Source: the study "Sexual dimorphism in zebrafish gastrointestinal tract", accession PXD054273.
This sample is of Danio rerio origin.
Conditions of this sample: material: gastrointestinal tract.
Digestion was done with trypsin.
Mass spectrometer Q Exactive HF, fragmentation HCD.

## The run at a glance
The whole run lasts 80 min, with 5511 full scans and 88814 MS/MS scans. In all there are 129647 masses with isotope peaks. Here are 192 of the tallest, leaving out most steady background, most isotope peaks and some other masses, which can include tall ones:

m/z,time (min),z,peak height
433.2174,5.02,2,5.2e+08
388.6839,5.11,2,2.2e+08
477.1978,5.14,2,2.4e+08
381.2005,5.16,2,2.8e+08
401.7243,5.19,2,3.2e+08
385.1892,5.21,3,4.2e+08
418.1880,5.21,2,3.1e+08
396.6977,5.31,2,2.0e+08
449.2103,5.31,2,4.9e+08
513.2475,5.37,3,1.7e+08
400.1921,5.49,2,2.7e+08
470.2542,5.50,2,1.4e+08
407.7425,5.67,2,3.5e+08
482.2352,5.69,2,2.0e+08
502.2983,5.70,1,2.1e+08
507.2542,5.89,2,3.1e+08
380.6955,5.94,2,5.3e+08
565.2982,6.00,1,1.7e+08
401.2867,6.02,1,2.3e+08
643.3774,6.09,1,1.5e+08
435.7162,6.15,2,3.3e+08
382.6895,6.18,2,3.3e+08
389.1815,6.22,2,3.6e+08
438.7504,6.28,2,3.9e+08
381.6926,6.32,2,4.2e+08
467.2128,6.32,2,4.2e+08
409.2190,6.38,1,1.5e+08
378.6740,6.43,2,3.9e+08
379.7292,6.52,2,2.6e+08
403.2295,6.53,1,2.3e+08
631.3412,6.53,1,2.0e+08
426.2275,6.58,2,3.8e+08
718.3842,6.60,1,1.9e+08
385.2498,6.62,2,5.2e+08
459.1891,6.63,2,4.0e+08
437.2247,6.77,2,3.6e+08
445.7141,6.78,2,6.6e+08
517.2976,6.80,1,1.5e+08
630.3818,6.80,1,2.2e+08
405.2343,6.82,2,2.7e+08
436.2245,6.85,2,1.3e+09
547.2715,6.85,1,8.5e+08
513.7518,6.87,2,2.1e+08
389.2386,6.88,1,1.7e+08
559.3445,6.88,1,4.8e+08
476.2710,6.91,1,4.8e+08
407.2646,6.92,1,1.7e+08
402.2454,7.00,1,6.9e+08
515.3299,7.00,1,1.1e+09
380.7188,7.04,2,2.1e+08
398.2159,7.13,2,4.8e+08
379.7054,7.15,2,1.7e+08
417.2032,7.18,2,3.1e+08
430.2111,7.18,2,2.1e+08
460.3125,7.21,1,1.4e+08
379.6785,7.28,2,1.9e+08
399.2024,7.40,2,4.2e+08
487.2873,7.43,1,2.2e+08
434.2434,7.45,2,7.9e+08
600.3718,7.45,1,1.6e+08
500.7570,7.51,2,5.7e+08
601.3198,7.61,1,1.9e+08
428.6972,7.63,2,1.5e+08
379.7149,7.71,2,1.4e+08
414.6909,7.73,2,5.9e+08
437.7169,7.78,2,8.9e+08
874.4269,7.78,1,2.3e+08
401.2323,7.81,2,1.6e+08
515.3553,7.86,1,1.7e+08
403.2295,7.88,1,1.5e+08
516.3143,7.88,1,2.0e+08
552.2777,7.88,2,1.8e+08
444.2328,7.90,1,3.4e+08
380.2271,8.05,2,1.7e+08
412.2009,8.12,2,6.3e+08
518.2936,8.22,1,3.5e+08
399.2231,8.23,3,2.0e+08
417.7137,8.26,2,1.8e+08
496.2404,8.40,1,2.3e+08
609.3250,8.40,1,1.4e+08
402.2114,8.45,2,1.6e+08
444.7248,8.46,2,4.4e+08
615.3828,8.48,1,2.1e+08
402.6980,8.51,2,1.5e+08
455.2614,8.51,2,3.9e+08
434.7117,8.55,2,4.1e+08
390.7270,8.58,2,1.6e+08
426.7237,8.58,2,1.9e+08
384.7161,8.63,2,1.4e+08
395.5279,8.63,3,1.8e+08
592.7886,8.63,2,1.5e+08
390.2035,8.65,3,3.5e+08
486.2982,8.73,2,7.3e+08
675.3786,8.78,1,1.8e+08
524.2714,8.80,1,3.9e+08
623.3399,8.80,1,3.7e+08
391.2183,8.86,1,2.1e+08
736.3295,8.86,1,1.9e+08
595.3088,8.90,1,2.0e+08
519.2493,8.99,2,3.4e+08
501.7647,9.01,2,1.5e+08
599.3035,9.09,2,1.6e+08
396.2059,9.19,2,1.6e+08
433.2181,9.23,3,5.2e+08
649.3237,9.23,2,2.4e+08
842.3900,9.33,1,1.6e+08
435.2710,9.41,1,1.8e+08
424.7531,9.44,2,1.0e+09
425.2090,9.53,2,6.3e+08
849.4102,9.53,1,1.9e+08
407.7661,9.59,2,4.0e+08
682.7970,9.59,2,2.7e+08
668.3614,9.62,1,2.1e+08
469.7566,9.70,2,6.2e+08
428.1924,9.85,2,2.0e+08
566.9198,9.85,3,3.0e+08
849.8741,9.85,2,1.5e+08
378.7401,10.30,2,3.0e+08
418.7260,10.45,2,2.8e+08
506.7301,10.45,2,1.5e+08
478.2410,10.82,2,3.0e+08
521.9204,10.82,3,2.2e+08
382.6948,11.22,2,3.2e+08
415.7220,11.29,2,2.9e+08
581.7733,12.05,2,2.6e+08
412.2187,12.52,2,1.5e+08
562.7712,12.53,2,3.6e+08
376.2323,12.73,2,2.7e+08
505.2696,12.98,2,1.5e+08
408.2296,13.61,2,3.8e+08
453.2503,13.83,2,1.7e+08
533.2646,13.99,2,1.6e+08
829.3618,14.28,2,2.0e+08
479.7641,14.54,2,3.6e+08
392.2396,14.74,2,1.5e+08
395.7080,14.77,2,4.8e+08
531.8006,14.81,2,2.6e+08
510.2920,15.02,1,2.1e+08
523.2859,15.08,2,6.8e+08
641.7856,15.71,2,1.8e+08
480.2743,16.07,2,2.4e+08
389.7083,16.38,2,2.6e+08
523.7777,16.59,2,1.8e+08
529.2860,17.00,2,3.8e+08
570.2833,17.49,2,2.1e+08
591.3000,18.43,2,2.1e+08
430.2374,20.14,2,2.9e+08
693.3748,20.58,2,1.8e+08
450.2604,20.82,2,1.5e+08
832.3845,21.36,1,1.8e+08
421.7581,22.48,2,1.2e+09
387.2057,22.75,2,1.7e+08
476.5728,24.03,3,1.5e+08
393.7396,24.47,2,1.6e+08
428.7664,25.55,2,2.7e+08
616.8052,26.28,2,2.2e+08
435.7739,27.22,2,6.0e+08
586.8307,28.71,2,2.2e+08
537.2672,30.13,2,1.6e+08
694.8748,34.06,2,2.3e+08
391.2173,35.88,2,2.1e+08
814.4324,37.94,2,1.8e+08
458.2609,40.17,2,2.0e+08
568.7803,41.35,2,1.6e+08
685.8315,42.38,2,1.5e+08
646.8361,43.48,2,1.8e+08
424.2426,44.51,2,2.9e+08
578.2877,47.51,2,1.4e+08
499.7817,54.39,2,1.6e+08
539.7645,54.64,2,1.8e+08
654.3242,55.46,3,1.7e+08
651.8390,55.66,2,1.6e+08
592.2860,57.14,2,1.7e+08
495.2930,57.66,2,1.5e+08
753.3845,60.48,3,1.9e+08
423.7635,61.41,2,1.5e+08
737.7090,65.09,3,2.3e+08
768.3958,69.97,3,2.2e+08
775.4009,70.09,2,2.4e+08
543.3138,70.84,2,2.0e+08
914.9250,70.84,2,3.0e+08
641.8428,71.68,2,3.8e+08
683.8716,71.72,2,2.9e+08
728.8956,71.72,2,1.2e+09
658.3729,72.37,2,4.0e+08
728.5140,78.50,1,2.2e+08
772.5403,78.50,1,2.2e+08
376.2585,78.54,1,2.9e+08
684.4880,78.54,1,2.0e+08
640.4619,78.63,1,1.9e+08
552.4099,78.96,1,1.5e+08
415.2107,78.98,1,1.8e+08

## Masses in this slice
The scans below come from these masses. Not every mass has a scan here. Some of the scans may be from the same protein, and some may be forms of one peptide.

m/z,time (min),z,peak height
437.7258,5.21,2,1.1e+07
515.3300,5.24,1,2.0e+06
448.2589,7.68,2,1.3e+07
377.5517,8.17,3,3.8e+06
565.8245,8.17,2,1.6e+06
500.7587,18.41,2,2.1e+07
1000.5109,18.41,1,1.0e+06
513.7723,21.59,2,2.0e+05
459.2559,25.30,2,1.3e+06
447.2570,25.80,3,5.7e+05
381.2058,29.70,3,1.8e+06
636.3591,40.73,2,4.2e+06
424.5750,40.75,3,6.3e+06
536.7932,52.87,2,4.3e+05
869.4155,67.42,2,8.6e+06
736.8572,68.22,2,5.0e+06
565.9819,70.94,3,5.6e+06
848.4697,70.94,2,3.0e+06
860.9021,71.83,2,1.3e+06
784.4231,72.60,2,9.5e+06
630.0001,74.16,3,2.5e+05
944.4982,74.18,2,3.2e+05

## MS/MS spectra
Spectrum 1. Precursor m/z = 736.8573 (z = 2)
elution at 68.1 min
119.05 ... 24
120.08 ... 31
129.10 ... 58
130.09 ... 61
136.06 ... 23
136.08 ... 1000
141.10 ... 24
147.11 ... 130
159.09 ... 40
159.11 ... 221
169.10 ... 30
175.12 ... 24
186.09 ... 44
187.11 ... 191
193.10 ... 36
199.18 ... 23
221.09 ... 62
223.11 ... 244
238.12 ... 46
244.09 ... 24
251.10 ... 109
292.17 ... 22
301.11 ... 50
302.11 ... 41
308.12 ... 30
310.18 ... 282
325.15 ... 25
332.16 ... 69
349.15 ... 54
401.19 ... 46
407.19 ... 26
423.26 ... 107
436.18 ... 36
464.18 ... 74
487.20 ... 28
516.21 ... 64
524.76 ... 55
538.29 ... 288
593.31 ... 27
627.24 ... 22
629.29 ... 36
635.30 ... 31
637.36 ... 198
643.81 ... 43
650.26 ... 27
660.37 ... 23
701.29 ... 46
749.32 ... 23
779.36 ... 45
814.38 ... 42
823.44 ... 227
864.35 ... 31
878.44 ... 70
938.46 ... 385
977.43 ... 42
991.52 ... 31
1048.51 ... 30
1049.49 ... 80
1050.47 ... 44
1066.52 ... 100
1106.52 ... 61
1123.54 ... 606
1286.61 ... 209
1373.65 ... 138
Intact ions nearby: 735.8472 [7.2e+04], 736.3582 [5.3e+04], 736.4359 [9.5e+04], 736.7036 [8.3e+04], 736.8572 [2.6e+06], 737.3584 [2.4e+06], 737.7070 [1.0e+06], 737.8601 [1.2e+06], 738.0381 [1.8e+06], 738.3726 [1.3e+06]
Interpretation: VSYGQDWVDIYK
Assignment confidence: 0.99
From: a variant or close relative of Beta-hexosaminidase (hexb, A2BHD8)
Ion assignments: y1-H2O 129.10, y1-NH3 130.09, imm(Y) 136.08, y1 147.11, imm(W) 159.09, a2 159.11, b2-H2O 169.10, internal-GQ 186.09, b2 187.11, internal-YG-CO 193.10, internal-YG 221.09, internal-SY-CO 223.11, internal-QD 244.09, internal-SY 251.10, y2-H2O 292.17, internal-GQD 301.11, internal-DW 302.11, internal-SYG 308.12, y2 310.18, b3-H2O 332.16, internal-YGQ 349.15, internal-DWV 401.19, b4 407.19, y3 423.26, internal-SYGQ 436.18, internal-YGQD 464.18, internal-GQDW 487.20, internal-DWVD 516.21, y8-H2O++ 524.76, y4 538.29, y10-NH3++ 635.30, y5 637.36, y10++ 643.81, y6 823.44, y7 938.46, y8-H2O 1048.51, y8-NH3 1049.49, y8 1066.52, y9-NH3 1106.52, y9 1123.54, y10 1286.61, y11 1373.65

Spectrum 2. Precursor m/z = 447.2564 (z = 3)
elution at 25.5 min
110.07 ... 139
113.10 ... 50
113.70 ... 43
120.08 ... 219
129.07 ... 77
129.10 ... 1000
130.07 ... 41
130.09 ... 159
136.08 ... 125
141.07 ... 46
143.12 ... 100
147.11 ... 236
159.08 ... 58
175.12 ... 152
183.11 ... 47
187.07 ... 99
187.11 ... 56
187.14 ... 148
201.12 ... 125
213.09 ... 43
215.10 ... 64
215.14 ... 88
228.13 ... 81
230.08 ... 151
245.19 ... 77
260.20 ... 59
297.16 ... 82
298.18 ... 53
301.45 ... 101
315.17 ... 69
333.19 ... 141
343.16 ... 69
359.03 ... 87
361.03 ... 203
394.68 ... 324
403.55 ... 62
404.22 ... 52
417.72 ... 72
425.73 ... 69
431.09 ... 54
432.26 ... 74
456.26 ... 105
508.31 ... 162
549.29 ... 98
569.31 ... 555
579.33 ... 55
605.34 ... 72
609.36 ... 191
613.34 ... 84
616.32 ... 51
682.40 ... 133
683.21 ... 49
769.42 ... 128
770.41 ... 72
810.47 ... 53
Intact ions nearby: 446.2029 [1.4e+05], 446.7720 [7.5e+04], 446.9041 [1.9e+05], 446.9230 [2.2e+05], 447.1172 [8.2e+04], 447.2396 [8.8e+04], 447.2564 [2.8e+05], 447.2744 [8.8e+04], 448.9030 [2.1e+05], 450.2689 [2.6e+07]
Interpretation: LKADTQIHVWK isolated at M+1
Assignment confidence: 0.99
From: a variant or close relative of Beta-hexosaminidase (hexb, A2BHD8)
Ion assignments: imm(H) 110.07, y1-H2O 129.10, y1-NH3 130.09, y1 147.11, y2 333.19, y3 432.26, y7++ 456.26, y9++ 549.29, y4 569.31, y10++ 613.34, y5 682.40, y6 810.47

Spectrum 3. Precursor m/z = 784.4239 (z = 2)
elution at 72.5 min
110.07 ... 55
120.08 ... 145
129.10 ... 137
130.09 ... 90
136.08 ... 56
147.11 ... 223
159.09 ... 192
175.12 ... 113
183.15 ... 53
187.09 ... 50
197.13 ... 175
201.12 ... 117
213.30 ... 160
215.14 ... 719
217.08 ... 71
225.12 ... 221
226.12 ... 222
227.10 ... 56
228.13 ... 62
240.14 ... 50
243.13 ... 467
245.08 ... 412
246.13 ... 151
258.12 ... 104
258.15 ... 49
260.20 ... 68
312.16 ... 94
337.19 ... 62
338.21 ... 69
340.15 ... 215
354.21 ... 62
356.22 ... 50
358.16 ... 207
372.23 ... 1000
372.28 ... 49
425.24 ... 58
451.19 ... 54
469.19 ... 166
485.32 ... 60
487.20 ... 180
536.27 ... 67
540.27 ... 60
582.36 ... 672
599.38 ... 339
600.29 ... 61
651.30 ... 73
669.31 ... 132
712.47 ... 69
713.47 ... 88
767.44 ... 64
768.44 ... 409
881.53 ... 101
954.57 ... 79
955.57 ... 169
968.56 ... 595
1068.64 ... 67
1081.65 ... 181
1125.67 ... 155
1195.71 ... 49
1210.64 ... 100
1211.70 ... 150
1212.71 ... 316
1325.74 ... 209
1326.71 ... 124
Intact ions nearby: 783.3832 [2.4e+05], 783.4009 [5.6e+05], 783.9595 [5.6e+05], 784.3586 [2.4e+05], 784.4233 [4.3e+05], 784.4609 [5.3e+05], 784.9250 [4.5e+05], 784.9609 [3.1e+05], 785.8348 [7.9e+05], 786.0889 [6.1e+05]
Interpretation: ELDEISLWPLPQK
Assignment confidence: 0.99
From: Beta-hexosaminidase (hexb, A2BHD8)
Ion assignments: y1-H2O 129.10, y1-NH3 130.09, y1 147.11, imm(W) 159.09, internal-IS 201.12, a2 215.14, internal-DE-CO 217.08, b2-H2O 225.12, internal-PQ 226.12, b2 243.13, internal-DE 245.08, b3-H2O 340.15, y3-H2O 354.21, b3 358.16, y3 372.23, b4-H2O 469.19, b4 487.20, y5 582.36, b5 600.29, b6-H2O 669.31, y6 768.44, y7 881.53, y8 968.56, y9 1081.65

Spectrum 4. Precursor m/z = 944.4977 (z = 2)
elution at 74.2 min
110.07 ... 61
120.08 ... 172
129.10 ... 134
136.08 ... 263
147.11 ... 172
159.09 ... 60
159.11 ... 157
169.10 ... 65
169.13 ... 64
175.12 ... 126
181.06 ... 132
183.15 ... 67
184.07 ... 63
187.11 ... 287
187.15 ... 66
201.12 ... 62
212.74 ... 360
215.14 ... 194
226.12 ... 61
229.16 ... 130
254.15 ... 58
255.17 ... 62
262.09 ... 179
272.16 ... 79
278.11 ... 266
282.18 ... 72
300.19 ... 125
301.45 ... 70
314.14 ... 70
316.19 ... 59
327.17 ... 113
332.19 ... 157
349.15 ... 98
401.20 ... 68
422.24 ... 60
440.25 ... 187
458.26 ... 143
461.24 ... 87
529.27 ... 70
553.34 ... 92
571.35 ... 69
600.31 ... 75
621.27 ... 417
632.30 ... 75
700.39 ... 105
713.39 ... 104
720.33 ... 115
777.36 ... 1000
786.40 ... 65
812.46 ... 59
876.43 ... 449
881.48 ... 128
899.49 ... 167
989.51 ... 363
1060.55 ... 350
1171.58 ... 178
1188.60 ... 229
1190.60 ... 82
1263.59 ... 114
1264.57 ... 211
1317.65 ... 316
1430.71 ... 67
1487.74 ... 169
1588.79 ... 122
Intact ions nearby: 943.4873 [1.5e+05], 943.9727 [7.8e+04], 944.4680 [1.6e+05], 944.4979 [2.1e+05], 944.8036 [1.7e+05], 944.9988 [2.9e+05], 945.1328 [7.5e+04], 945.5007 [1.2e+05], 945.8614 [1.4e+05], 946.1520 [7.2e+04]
Interpretation: SVITGLEQALVGVC[Carbamidomethyl]EGQK
Assignment confidence: 0.99
From: peptidylprolyl isomerase (fkbp11, Q7ZZA3)
Ion assignments: y1-H2O 129.10, y1 147.11, a2 159.11, b2-H2O 169.10, b2 187.11, internal-IT-CO 187.15, internal-IT 215.14, internal-ITG-H2O 254.15, internal-ITG 272.16, b3-H2O 282.18, b3 300.19, y3 332.19, b5-H2O 440.25, b5 458.26, y4 461.24, b6-H2O 553.34, b6 571.35, y5 621.27, b7 700.39, y6 720.33, y7 777.36, y15-NH3++ 786.40, y8 876.43, b9-H2O 881.48, b9 899.49, y9 989.51, y10 1060.55, y11-NH3 1171.58, y11 1188.60, y12 1317.65, y14 1487.74, y15 1588.79

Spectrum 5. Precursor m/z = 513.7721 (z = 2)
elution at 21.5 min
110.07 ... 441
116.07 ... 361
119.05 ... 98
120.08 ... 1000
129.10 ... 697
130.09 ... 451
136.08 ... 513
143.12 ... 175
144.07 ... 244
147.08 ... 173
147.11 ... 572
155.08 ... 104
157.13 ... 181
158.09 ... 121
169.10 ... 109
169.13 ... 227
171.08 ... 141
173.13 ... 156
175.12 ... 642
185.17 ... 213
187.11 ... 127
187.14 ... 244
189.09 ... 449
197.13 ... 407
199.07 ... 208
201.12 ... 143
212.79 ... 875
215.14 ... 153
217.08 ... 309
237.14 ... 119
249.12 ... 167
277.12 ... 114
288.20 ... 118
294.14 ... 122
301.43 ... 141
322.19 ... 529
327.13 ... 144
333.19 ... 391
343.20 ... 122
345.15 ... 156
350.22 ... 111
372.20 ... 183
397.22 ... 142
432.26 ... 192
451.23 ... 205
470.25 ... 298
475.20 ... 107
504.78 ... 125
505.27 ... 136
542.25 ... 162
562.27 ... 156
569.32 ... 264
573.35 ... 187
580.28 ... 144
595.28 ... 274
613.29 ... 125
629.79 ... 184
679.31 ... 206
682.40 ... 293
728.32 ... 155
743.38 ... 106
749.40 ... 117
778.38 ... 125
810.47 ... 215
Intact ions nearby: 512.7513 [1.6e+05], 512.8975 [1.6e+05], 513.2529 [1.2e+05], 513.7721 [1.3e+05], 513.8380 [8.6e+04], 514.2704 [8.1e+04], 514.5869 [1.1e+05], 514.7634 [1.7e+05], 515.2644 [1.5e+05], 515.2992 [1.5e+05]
Interpretation: DTQIHVWK
Assignment confidence: 0.99
From: a variant or close relative of Beta-hexosaminidase (hexb, A2BHD8)
Ion assignments: imm(H) 110.07, y1-H2O 129.10, y1-NH3 130.09, y1 147.11, a2 189.09, b2-H2O 199.07, b2 217.08, b3-H2O 327.13, y2 333.19, internal-TQI 343.20, b3 345.15, internal-IHV 350.22, y6-NH3++ 397.22, y3 432.26, y4 569.32, b5 595.28, y5 682.40, y6 810.47

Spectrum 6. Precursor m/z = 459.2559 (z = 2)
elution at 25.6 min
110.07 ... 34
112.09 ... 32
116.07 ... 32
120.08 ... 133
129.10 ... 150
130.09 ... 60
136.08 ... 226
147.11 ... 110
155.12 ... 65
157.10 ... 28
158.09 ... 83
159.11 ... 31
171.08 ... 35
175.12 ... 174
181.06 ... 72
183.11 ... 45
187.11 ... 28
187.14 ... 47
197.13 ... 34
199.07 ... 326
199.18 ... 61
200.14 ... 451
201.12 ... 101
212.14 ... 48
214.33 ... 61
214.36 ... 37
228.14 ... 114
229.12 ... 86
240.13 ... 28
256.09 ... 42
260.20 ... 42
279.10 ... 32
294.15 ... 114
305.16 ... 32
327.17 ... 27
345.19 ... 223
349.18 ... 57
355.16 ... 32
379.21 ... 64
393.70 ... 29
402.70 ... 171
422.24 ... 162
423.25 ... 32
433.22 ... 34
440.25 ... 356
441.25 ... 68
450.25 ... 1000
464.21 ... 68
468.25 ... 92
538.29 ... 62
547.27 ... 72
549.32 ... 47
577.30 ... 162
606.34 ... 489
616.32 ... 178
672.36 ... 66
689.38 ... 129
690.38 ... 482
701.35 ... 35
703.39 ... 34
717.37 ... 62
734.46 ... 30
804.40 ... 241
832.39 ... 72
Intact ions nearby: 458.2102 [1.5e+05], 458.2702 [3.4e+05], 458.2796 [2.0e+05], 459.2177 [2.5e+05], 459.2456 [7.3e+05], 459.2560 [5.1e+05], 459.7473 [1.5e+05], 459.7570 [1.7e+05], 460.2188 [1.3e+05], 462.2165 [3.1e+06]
Interpretation: VQLLDSSR
Assignment confidence: 0.75
From: Obscurin-like protein 1a isoform X1 (obsl1a, A0A8M2BDK6), if the peptide is right
Ion assignments: imm(R-NH3) 112.09, y1-NH3 158.09, y1 175.12, a2 200.14, b2 228.14, y3 349.18, parent-H2O++ 450.25, y4 464.21, y5 577.30, y6 690.38

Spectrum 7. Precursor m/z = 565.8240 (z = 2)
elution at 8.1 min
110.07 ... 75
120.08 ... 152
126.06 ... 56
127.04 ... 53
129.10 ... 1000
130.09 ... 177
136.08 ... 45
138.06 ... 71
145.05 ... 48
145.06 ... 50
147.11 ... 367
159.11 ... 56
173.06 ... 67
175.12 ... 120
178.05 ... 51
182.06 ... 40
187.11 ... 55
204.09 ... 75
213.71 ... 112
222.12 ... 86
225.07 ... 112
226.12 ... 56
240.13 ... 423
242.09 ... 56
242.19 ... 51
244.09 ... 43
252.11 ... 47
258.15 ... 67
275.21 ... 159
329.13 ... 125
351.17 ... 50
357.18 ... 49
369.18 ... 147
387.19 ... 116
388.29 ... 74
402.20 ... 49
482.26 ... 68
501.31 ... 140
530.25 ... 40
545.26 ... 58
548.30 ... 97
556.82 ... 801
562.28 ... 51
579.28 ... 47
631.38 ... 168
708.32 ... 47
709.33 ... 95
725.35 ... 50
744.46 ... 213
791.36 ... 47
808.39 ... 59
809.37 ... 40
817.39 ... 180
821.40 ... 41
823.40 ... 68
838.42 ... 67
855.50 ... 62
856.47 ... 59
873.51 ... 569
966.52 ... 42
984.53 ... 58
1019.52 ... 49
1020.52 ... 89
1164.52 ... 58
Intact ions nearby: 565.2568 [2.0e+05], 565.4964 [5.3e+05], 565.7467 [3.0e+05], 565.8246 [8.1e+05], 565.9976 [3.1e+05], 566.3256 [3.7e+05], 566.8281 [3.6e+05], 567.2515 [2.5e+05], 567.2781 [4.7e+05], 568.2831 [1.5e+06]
Interpretation: EKEINELKK
Assignment confidence: 0.99
From: AIG1-type G domain-containing protein (LOC100330007, A0AB32TGU5)
Ion assignments: y1-H2O 129.10, y1-NH3 130.09, y1 147.11, b2-H2O 240.13, internal-LK 242.19, internal-NE 244.09, b2 258.15, y2 275.21, internal-EIN 357.18, b3-H2O 369.18, b3 387.19, y3 388.29, b4-H2O 482.26, y8++ 501.31, parent-H2O++ 556.82, y5 631.38, b6-H2O 725.35, y6 744.46, b7-H2O 838.42, y7-H2O 855.50, y7-NH3 856.47, y7 873.51, b8-H2O 966.52, b8 984.53

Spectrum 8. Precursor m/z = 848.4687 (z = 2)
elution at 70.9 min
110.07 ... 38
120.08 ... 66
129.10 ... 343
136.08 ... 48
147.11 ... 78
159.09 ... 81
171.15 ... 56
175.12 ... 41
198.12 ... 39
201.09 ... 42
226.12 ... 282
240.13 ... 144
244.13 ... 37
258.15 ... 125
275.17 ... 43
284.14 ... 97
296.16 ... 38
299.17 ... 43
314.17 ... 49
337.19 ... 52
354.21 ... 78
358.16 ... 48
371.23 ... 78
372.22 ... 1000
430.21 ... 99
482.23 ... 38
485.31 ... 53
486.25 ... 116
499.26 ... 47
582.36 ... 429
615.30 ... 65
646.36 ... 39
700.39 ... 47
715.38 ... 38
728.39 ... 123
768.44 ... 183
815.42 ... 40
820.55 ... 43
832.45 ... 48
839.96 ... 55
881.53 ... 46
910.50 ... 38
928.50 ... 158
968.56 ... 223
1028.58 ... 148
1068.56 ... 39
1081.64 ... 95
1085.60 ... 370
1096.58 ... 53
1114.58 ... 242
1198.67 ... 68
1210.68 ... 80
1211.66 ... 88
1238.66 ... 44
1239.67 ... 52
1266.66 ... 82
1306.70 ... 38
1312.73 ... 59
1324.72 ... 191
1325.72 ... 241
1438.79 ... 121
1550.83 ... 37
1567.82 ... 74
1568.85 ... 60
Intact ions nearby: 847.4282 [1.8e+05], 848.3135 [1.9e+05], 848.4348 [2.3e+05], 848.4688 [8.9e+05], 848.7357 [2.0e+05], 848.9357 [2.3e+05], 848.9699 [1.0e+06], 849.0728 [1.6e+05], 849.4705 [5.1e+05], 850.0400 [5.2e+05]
Relative to scan 3, the neutral mass is about 128.09 Da heavier. Shared peaks include scan 3's y1, y3, y5, y6, y7, y8 and y9. Shifted by that mass: that scan's b2 to 371.23 (b3 here), b3 to 486.25 (b4 here), b4 to 615.30 (b5 here), b5 to 728.39 (b6 here).
Interpretation: KELDEISLWPLPQK
Assignment confidence: 0.99
From: Beta-hexosaminidase (hexb, A2BHD8)
Ion assignments: y1-H2O 129.10, y1 147.11, imm(W) 159.09, internal-PQ-CO 198.12, internal-PQ 226.12, b2-H2O 240.13, b2 258.15, y2 275.17, internal-WP 284.14, y3-H2O 354.21, internal-ELD 358.16, b3 371.23, y3 372.22, y4 485.31, b4 486.25, y5 582.36, b5 615.30, a6 700.39, b6 728.39, y6 768.44, b7 815.42, parent-NH3++ 839.96, y7 881.53, b8-H2O 910.50, b8 928.50, y8 968.56, y9 1081.64, b9-H2O 1096.58, b9 1114.58, y10 1210.68, b11-H2O 1306.70, b11 1324.72, y11 1325.72, y12 1438.79, y13-NH3 1550.83

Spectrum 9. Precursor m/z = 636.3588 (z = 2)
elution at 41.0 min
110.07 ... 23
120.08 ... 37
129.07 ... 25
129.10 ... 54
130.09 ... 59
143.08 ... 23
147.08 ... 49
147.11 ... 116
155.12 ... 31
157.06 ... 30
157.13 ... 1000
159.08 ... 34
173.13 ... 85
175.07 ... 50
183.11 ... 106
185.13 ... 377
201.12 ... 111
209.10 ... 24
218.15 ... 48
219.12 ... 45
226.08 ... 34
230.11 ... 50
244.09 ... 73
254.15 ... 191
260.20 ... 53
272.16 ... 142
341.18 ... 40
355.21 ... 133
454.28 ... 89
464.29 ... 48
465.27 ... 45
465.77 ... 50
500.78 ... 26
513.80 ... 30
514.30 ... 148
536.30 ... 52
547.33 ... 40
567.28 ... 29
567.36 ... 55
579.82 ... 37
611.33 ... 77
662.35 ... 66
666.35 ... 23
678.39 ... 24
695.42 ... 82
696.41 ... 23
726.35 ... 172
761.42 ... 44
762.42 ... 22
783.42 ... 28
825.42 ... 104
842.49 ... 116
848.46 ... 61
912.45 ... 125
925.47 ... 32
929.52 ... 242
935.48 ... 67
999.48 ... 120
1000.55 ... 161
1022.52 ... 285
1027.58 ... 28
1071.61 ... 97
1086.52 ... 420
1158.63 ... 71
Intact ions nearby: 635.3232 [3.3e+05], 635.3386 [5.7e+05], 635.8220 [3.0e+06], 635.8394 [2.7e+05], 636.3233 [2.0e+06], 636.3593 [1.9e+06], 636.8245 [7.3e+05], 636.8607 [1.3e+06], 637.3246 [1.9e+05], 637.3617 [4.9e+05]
Interpretation: LSAASFQIVHAK
Assignment confidence: 0.99
From: Beta-hexosaminidase (hexb, A2BHD8)
Ion assignments: imm(H) 110.07, imm(F) 120.08, y1-H2O 129.10, y1-NH3 130.09, y1 147.11, a2 173.13, b2-H2O 183.11, b2 201.12, y2 218.15, internal-SAA 230.11, b3-H2O 254.15, b3 272.16, y3 355.21, y4 454.28, y8++ 465.27, y8++ isotope 465.77, y9++ 500.78, y10++ 536.30, y5 567.36, y11++ 579.82, y6-NH3 678.39, y6 695.42, y7 842.49, y8 929.52, y9 1000.55, y10 1071.61, y11 1158.63

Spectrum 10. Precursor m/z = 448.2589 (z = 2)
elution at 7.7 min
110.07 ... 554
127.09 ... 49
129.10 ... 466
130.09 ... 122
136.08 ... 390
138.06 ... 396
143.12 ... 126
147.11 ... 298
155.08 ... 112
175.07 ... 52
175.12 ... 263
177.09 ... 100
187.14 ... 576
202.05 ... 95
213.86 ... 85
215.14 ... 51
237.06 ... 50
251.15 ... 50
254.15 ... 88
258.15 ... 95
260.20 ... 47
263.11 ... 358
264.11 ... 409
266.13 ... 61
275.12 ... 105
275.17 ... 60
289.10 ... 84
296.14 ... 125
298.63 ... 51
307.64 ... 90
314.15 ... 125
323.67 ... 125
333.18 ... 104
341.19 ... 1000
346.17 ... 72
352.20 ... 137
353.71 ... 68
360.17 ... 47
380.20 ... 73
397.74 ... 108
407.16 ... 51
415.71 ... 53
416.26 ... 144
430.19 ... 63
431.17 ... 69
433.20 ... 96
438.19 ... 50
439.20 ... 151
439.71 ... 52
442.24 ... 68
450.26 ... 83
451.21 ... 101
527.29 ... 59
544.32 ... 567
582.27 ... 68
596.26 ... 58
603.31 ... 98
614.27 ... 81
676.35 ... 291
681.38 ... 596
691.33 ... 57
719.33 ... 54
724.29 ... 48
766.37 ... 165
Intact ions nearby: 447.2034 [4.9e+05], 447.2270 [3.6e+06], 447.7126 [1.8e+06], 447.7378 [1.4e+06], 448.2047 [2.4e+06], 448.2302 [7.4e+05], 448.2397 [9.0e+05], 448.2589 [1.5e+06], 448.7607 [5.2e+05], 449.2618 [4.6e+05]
Interpretation: TLHQQLR
Assignment confidence: 0.99
From: AIG1-type G domain-containing protein (LOC100330007, A0AB32TGU5)
Ion assignments: imm(H) 110.07, y1 175.12, a2 187.14, b2 215.14, y5++ 341.19, b3 352.20, y6++ 397.74, y3 416.26, y4-NH3 527.29, y4 544.32, y5 681.38

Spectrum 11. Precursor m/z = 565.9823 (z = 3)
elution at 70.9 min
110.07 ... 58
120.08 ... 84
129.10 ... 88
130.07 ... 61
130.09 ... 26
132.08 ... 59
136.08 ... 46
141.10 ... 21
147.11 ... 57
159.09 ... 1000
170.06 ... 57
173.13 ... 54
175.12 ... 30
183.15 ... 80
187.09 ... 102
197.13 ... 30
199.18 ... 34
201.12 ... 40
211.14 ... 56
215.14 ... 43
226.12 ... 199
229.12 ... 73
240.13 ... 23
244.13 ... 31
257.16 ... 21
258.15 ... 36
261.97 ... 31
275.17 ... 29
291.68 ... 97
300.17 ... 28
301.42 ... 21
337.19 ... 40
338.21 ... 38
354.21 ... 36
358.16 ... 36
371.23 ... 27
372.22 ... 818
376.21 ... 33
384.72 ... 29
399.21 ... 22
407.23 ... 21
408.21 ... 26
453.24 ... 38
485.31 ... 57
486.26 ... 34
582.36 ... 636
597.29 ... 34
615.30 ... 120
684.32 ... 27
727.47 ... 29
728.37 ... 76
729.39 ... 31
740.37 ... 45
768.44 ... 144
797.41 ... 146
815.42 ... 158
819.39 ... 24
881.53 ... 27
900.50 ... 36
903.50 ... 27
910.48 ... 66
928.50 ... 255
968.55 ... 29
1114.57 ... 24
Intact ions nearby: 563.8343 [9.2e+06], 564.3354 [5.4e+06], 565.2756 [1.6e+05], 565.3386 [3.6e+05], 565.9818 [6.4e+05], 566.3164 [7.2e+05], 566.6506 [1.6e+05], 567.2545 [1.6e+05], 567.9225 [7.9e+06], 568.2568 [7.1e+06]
Same neutral mass as scan 8, at another charge and at about the same time. Shared peaks include that scan's b8, y1, y2, y3, y4, y5, y6 and y7.
Interpretation: KELDEISLWPLPQK
Assignment confidence: 0.99
From: Beta-hexosaminidase (hexb, A2BHD8)
Ion assignments: y1-H2O 129.10, y1-NH3 130.09, y1 147.11, imm(W) 159.09, internal-IS-CO 173.13, internal-PL-CO 183.15, internal-IS 201.12, internal-PL 211.14, internal-PQ 226.12, internal-LD 229.12, b2-H2O 240.13, y2-H2O 257.16, b2 258.15, y2 275.17, y5++ 291.68, internal-LW 300.17, y3-H2O 354.21, internal-ELD 358.16, b3 371.23, y3 372.22, y6-NH3++ 376.21, y6++ 384.72, b7-H2O++ 399.21, b7++ 408.21, y4 485.31, b4 486.26, y5 582.36, b5-H2O 597.29, b5 615.30, y6 768.44, b7-H2O 797.41, b7 815.42, y7 881.53, a8 900.50, b8 928.50

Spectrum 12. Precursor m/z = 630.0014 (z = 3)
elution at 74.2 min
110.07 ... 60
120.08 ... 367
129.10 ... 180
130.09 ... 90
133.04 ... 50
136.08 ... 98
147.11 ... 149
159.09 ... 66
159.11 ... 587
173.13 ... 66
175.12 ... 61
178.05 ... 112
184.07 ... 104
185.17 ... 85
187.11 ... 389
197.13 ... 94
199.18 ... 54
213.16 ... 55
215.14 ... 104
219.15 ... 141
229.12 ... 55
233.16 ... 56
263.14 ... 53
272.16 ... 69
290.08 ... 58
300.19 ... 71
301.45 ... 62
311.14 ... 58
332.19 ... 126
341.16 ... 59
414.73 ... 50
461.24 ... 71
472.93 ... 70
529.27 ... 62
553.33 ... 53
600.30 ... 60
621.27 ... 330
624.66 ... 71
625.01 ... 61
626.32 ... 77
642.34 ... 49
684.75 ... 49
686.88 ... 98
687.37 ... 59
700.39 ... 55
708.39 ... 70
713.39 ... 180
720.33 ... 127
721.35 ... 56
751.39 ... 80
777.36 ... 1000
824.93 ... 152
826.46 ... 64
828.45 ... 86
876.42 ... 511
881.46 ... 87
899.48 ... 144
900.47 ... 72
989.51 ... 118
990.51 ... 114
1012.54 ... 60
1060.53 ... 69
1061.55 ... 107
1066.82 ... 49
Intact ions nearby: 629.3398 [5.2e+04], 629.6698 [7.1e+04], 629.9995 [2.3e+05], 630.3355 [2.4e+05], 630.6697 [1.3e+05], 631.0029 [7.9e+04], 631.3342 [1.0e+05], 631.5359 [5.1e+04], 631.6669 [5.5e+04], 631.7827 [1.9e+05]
Same neutral mass as scan 4, in a different charge state and at about the same time. Recurring here: that scan's y1, y3, y4, y5, y6, y7, y8 and y9.
Interpretation: SVITGLEQALVGVC[Carbamidomethyl]EGQK
Assignment confidence: 0.99
From: peptidylprolyl isomerase (fkbp11, Q7ZZA3)
Ion assignments: y1-H2O 129.10, y1-NH3 130.09, imm(C(cam)) 133.04, y1 147.11, a2 159.11, internal-VI-CO 185.17, b2 187.11, internal-IT-H2O 197.13, internal-VI 213.16, internal-IT 215.14, internal-ITG 272.16, internal-C[Carbamidomethyl]E 290.08, b3 300.19, y5++ 311.14, y3 332.19, y4 461.24, b6-H2O 553.33, y5 621.27, b7 700.39, y6 720.33, y7 777.36, b8 828.45, y8 876.42, b9 899.48, y9 989.51

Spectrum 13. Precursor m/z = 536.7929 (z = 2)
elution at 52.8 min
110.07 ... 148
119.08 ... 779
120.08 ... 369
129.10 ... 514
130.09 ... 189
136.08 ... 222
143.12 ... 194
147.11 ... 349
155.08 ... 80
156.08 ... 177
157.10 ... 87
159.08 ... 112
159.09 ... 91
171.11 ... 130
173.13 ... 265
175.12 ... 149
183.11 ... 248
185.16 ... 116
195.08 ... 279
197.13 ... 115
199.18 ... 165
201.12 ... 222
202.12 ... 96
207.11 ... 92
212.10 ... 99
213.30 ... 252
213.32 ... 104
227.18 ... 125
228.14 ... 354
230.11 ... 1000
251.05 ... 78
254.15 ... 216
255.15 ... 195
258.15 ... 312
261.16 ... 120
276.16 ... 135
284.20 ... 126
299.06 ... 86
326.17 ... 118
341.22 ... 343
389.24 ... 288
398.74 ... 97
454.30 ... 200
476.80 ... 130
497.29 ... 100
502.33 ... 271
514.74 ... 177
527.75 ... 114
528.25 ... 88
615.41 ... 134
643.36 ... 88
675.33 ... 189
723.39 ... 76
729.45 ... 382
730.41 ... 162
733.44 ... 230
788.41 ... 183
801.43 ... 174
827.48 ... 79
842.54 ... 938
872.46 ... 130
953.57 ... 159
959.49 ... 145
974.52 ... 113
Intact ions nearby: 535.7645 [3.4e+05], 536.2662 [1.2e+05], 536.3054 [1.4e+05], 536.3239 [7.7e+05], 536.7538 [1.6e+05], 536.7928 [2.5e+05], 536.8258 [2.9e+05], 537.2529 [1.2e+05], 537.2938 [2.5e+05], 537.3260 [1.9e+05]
Compared with scan 9, the neutral mass is about 199.13 Da lighter. The peaks in common include that scan's b2. Shifted by that mass: scan 9's y3 to 156.08 (y1 here), y4 to 255.15 (y2 here), y7 to 643.36 (y5 here), y9 to 801.43 (y7 here), y10 to 872.46 (y8 here).
Interpretation: LSAASFQIVH
Assignment confidence: 0.90
From: Beta-hexosaminidase (hexb, A2BHD8)
Ion assignments: imm(H) 110.07, imm(F) 120.08, y1 156.08, a2 173.13, b2-H2O 183.11, b2 201.12, b3-H2O 254.15, y2 255.15, y5 643.36, y7 801.43, y8 872.46, y9 959.49

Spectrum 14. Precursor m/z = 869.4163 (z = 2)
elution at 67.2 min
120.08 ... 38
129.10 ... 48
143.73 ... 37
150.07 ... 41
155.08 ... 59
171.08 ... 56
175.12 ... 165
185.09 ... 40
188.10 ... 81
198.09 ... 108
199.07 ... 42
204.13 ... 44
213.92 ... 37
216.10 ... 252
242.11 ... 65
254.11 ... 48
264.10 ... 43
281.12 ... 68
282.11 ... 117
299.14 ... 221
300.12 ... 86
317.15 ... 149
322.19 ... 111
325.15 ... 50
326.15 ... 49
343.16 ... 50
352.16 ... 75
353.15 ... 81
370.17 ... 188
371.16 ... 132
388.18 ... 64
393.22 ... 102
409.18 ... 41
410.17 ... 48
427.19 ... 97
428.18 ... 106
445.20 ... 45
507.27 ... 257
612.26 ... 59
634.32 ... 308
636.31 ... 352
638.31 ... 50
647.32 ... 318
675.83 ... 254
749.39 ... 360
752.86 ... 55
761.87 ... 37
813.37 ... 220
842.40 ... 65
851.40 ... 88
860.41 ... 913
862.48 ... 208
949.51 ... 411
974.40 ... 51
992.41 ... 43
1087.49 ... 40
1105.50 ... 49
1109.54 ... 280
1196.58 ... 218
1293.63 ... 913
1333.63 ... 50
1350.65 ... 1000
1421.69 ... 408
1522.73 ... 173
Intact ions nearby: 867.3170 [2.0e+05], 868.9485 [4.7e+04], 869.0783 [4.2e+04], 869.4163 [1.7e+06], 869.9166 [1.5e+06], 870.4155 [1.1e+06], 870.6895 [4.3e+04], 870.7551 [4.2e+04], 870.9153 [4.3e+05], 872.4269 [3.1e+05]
Interpretation: QSTAGPSC[Carbamidomethyl]SLLENAFR
Assignment confidence: 0.99
From: Beta-hexosaminidase (hexb, A2BHD8)
Ion assignments: imm(F) 120.08, internal-GP 155.08, y1 175.12, internal-PS 185.09, a2 188.10, b2-H2O 198.09, b2-NH3 199.07, b2 216.10, internal-GPS 242.11, b3-H2O 299.14, b3-NH3 300.12, b3 317.15, y2 322.19, b4-H2O 370.17, b4-NH3 371.16, b4 388.18, y3 393.22, b5-H2O 427.19, b5-NH3 428.18, b5 445.20, y4 507.27, b7-NH3 612.26, y5 636.31, y11-H2O++ 638.31, y11++ 647.32, y12++ 675.83, y6 749.39, y14-H2O++ 752.86, y14++ 761.87, parent-H2O++ 860.41, y7 862.48, y8 949.51, y9 1109.54, y10 1196.58, y11 1293.63, y12-NH3 1333.63, y12 1350.65, y13 1421.69, y14 1522.73

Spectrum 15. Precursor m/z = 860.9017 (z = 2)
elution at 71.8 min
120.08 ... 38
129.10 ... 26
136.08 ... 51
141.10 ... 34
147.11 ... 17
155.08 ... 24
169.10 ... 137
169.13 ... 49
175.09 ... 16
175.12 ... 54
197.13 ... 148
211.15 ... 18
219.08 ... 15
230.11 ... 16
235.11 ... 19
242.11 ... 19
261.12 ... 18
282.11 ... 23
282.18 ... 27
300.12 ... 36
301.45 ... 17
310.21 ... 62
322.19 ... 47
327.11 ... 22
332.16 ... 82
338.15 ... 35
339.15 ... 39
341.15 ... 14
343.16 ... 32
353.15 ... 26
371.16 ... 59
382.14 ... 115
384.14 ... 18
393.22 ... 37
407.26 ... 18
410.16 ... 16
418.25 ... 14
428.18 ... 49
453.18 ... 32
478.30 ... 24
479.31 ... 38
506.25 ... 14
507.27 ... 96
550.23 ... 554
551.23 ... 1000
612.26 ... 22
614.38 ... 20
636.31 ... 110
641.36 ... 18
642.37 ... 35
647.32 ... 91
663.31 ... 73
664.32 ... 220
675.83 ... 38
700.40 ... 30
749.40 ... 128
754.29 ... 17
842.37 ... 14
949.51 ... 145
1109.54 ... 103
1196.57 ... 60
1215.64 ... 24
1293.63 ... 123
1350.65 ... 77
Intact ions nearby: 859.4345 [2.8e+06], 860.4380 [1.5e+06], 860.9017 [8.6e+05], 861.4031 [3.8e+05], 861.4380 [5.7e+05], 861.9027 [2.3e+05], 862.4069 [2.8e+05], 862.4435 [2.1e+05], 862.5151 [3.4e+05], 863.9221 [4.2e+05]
Compared with scan 14, the neutral mass is about 17.03 Da lighter. Shared peaks include that scan's y6, y8, y9, y10, y11, y11++, y12 and y12++. Moved by the same mass: that scan's b3 to 300.12, b4 to 371.16, b5 to 428.18.
Interpretation: [Gln->pyro-Glu]-QSTAGPSC[Carbamidomethyl]SLLENAFR
Assignment confidence: 0.99
From: Beta-hexosaminidase (hexb, A2BHD8)
Ion assignments: imm(F) 120.08, y1 175.12, internal-TAG 230.11, internal-GPS 242.11, b3-H2O 282.11, b3 300.12, y2 322.19, a4 343.16, b4-H2O 353.15, b4 371.16, y3 393.22, b5-H2O 410.16, b5 428.18, y4 507.27, b7 612.26, y5 636.31, y11++ 647.32, y12++ 675.83, y6 749.40, y8 949.51, y9 1109.54, y10 1196.57, y11 1293.63, y12 1350.65

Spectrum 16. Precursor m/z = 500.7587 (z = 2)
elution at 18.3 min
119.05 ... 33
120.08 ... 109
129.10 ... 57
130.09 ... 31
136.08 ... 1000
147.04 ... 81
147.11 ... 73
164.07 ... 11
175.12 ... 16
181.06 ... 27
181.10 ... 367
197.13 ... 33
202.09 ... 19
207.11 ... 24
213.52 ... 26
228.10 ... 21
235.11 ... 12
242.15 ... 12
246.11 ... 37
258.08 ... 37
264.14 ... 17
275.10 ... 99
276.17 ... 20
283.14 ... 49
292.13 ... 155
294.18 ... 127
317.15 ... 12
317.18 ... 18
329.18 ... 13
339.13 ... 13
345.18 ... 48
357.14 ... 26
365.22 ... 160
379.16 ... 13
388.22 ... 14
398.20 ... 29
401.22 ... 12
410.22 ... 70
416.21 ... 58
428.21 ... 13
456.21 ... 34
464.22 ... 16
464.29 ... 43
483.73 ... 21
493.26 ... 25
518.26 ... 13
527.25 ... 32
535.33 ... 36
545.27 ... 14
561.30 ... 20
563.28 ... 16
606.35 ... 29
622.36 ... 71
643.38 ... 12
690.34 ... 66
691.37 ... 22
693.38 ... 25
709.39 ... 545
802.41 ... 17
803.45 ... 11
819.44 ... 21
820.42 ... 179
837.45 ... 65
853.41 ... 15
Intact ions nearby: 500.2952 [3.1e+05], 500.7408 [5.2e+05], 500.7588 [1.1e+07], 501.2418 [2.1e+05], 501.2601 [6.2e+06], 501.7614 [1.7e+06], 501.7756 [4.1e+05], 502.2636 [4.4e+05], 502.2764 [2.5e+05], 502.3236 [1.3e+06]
Interpretation: YQSSAVAFK
Assignment confidence: 0.99
From: Beta-hexosaminidase (hexb, A2BHD8)
Ion assignments: imm(F) 120.08, y1-H2O 129.10, y1-NH3 130.09, imm(Y) 136.08, y1 147.11, internal-SSA-H2O 228.10, internal-AVA 242.15, internal-SSA 246.11, a2 264.14, b2-NH3 275.10, y2-H2O 276.17, b2 292.13, y2 294.18, internal-SAVA 329.18, internal-SSAV 345.18, y3 365.22, b3 379.16, y8-H2O++ 410.22, y4 464.29, y5 535.33, y6 622.36, y7 709.39, y8-H2O 819.44, y8-NH3 820.42, y8 837.45

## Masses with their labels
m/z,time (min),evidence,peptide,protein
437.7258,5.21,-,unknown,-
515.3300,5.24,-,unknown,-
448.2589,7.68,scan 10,TLHQQLR,AIG1-type G domain-containing protein (A0AB32TGU5)
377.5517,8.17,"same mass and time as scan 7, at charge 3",EKEINELKK,AIG1-type G domain-containing protein (A0AB32TGU5)
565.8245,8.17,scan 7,EKEINELKK,AIG1-type G domain-containing protein (A0AB32TGU5)
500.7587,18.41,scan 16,YQSSAVAFK,hexb
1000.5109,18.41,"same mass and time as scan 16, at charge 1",YQSSAVAFK,hexb
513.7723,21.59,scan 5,DTQIHVWK,a variant or close relative of hexb
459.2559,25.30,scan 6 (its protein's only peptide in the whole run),VQLLDSSR (uncertain),"obsl1a, if the peptide is right (rests on one peptide)"
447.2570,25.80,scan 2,LKADTQIHVWK isolated at M+1,a variant or close relative of hexb
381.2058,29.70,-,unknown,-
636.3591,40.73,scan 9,LSAASFQIVHAK,hexb
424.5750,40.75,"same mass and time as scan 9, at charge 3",LSAASFQIVHAK,hexb
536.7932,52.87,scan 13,LSAASFQIVH,hexb
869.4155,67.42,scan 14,QSTAGPSC[Carbamidomethyl]SLLENAFR,hexb
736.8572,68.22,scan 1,VSYGQDWVDIYK,a variant or close relative of hexb
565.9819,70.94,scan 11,KELDEISLWPLPQK,hexb
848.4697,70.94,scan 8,KELDEISLWPLPQK,hexb
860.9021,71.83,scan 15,[Gln->pyro-Glu]-QSTAGPSC[Carbamidomethyl]SLLENAFR,hexb
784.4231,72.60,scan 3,ELDEISLWPLPQK,hexb
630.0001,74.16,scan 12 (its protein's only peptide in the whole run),SVITGLEQALVGVC[Carbamidomethyl]EGQK,fkbp11 (rests on one peptide)
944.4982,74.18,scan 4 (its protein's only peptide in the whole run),SVITGLEQALVGVC[Carbamidomethyl]EGQK,fkbp11 (rests on one peptide)

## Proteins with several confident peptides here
- Scans 1, 2, 3, 5, 8, 9, 11, 13, 14, 15 and 16: 9 peptides of Beta-hexosaminidase (hexb, A2BHD8) or of its close relatives.
- Scans 7 and 10: 2 peptides of AIG1-type G domain-containing protein (LOC100330007, A0AB32TGU5). These scans cover residues 1083-1089 and 1115-1123 of its 1199 residues.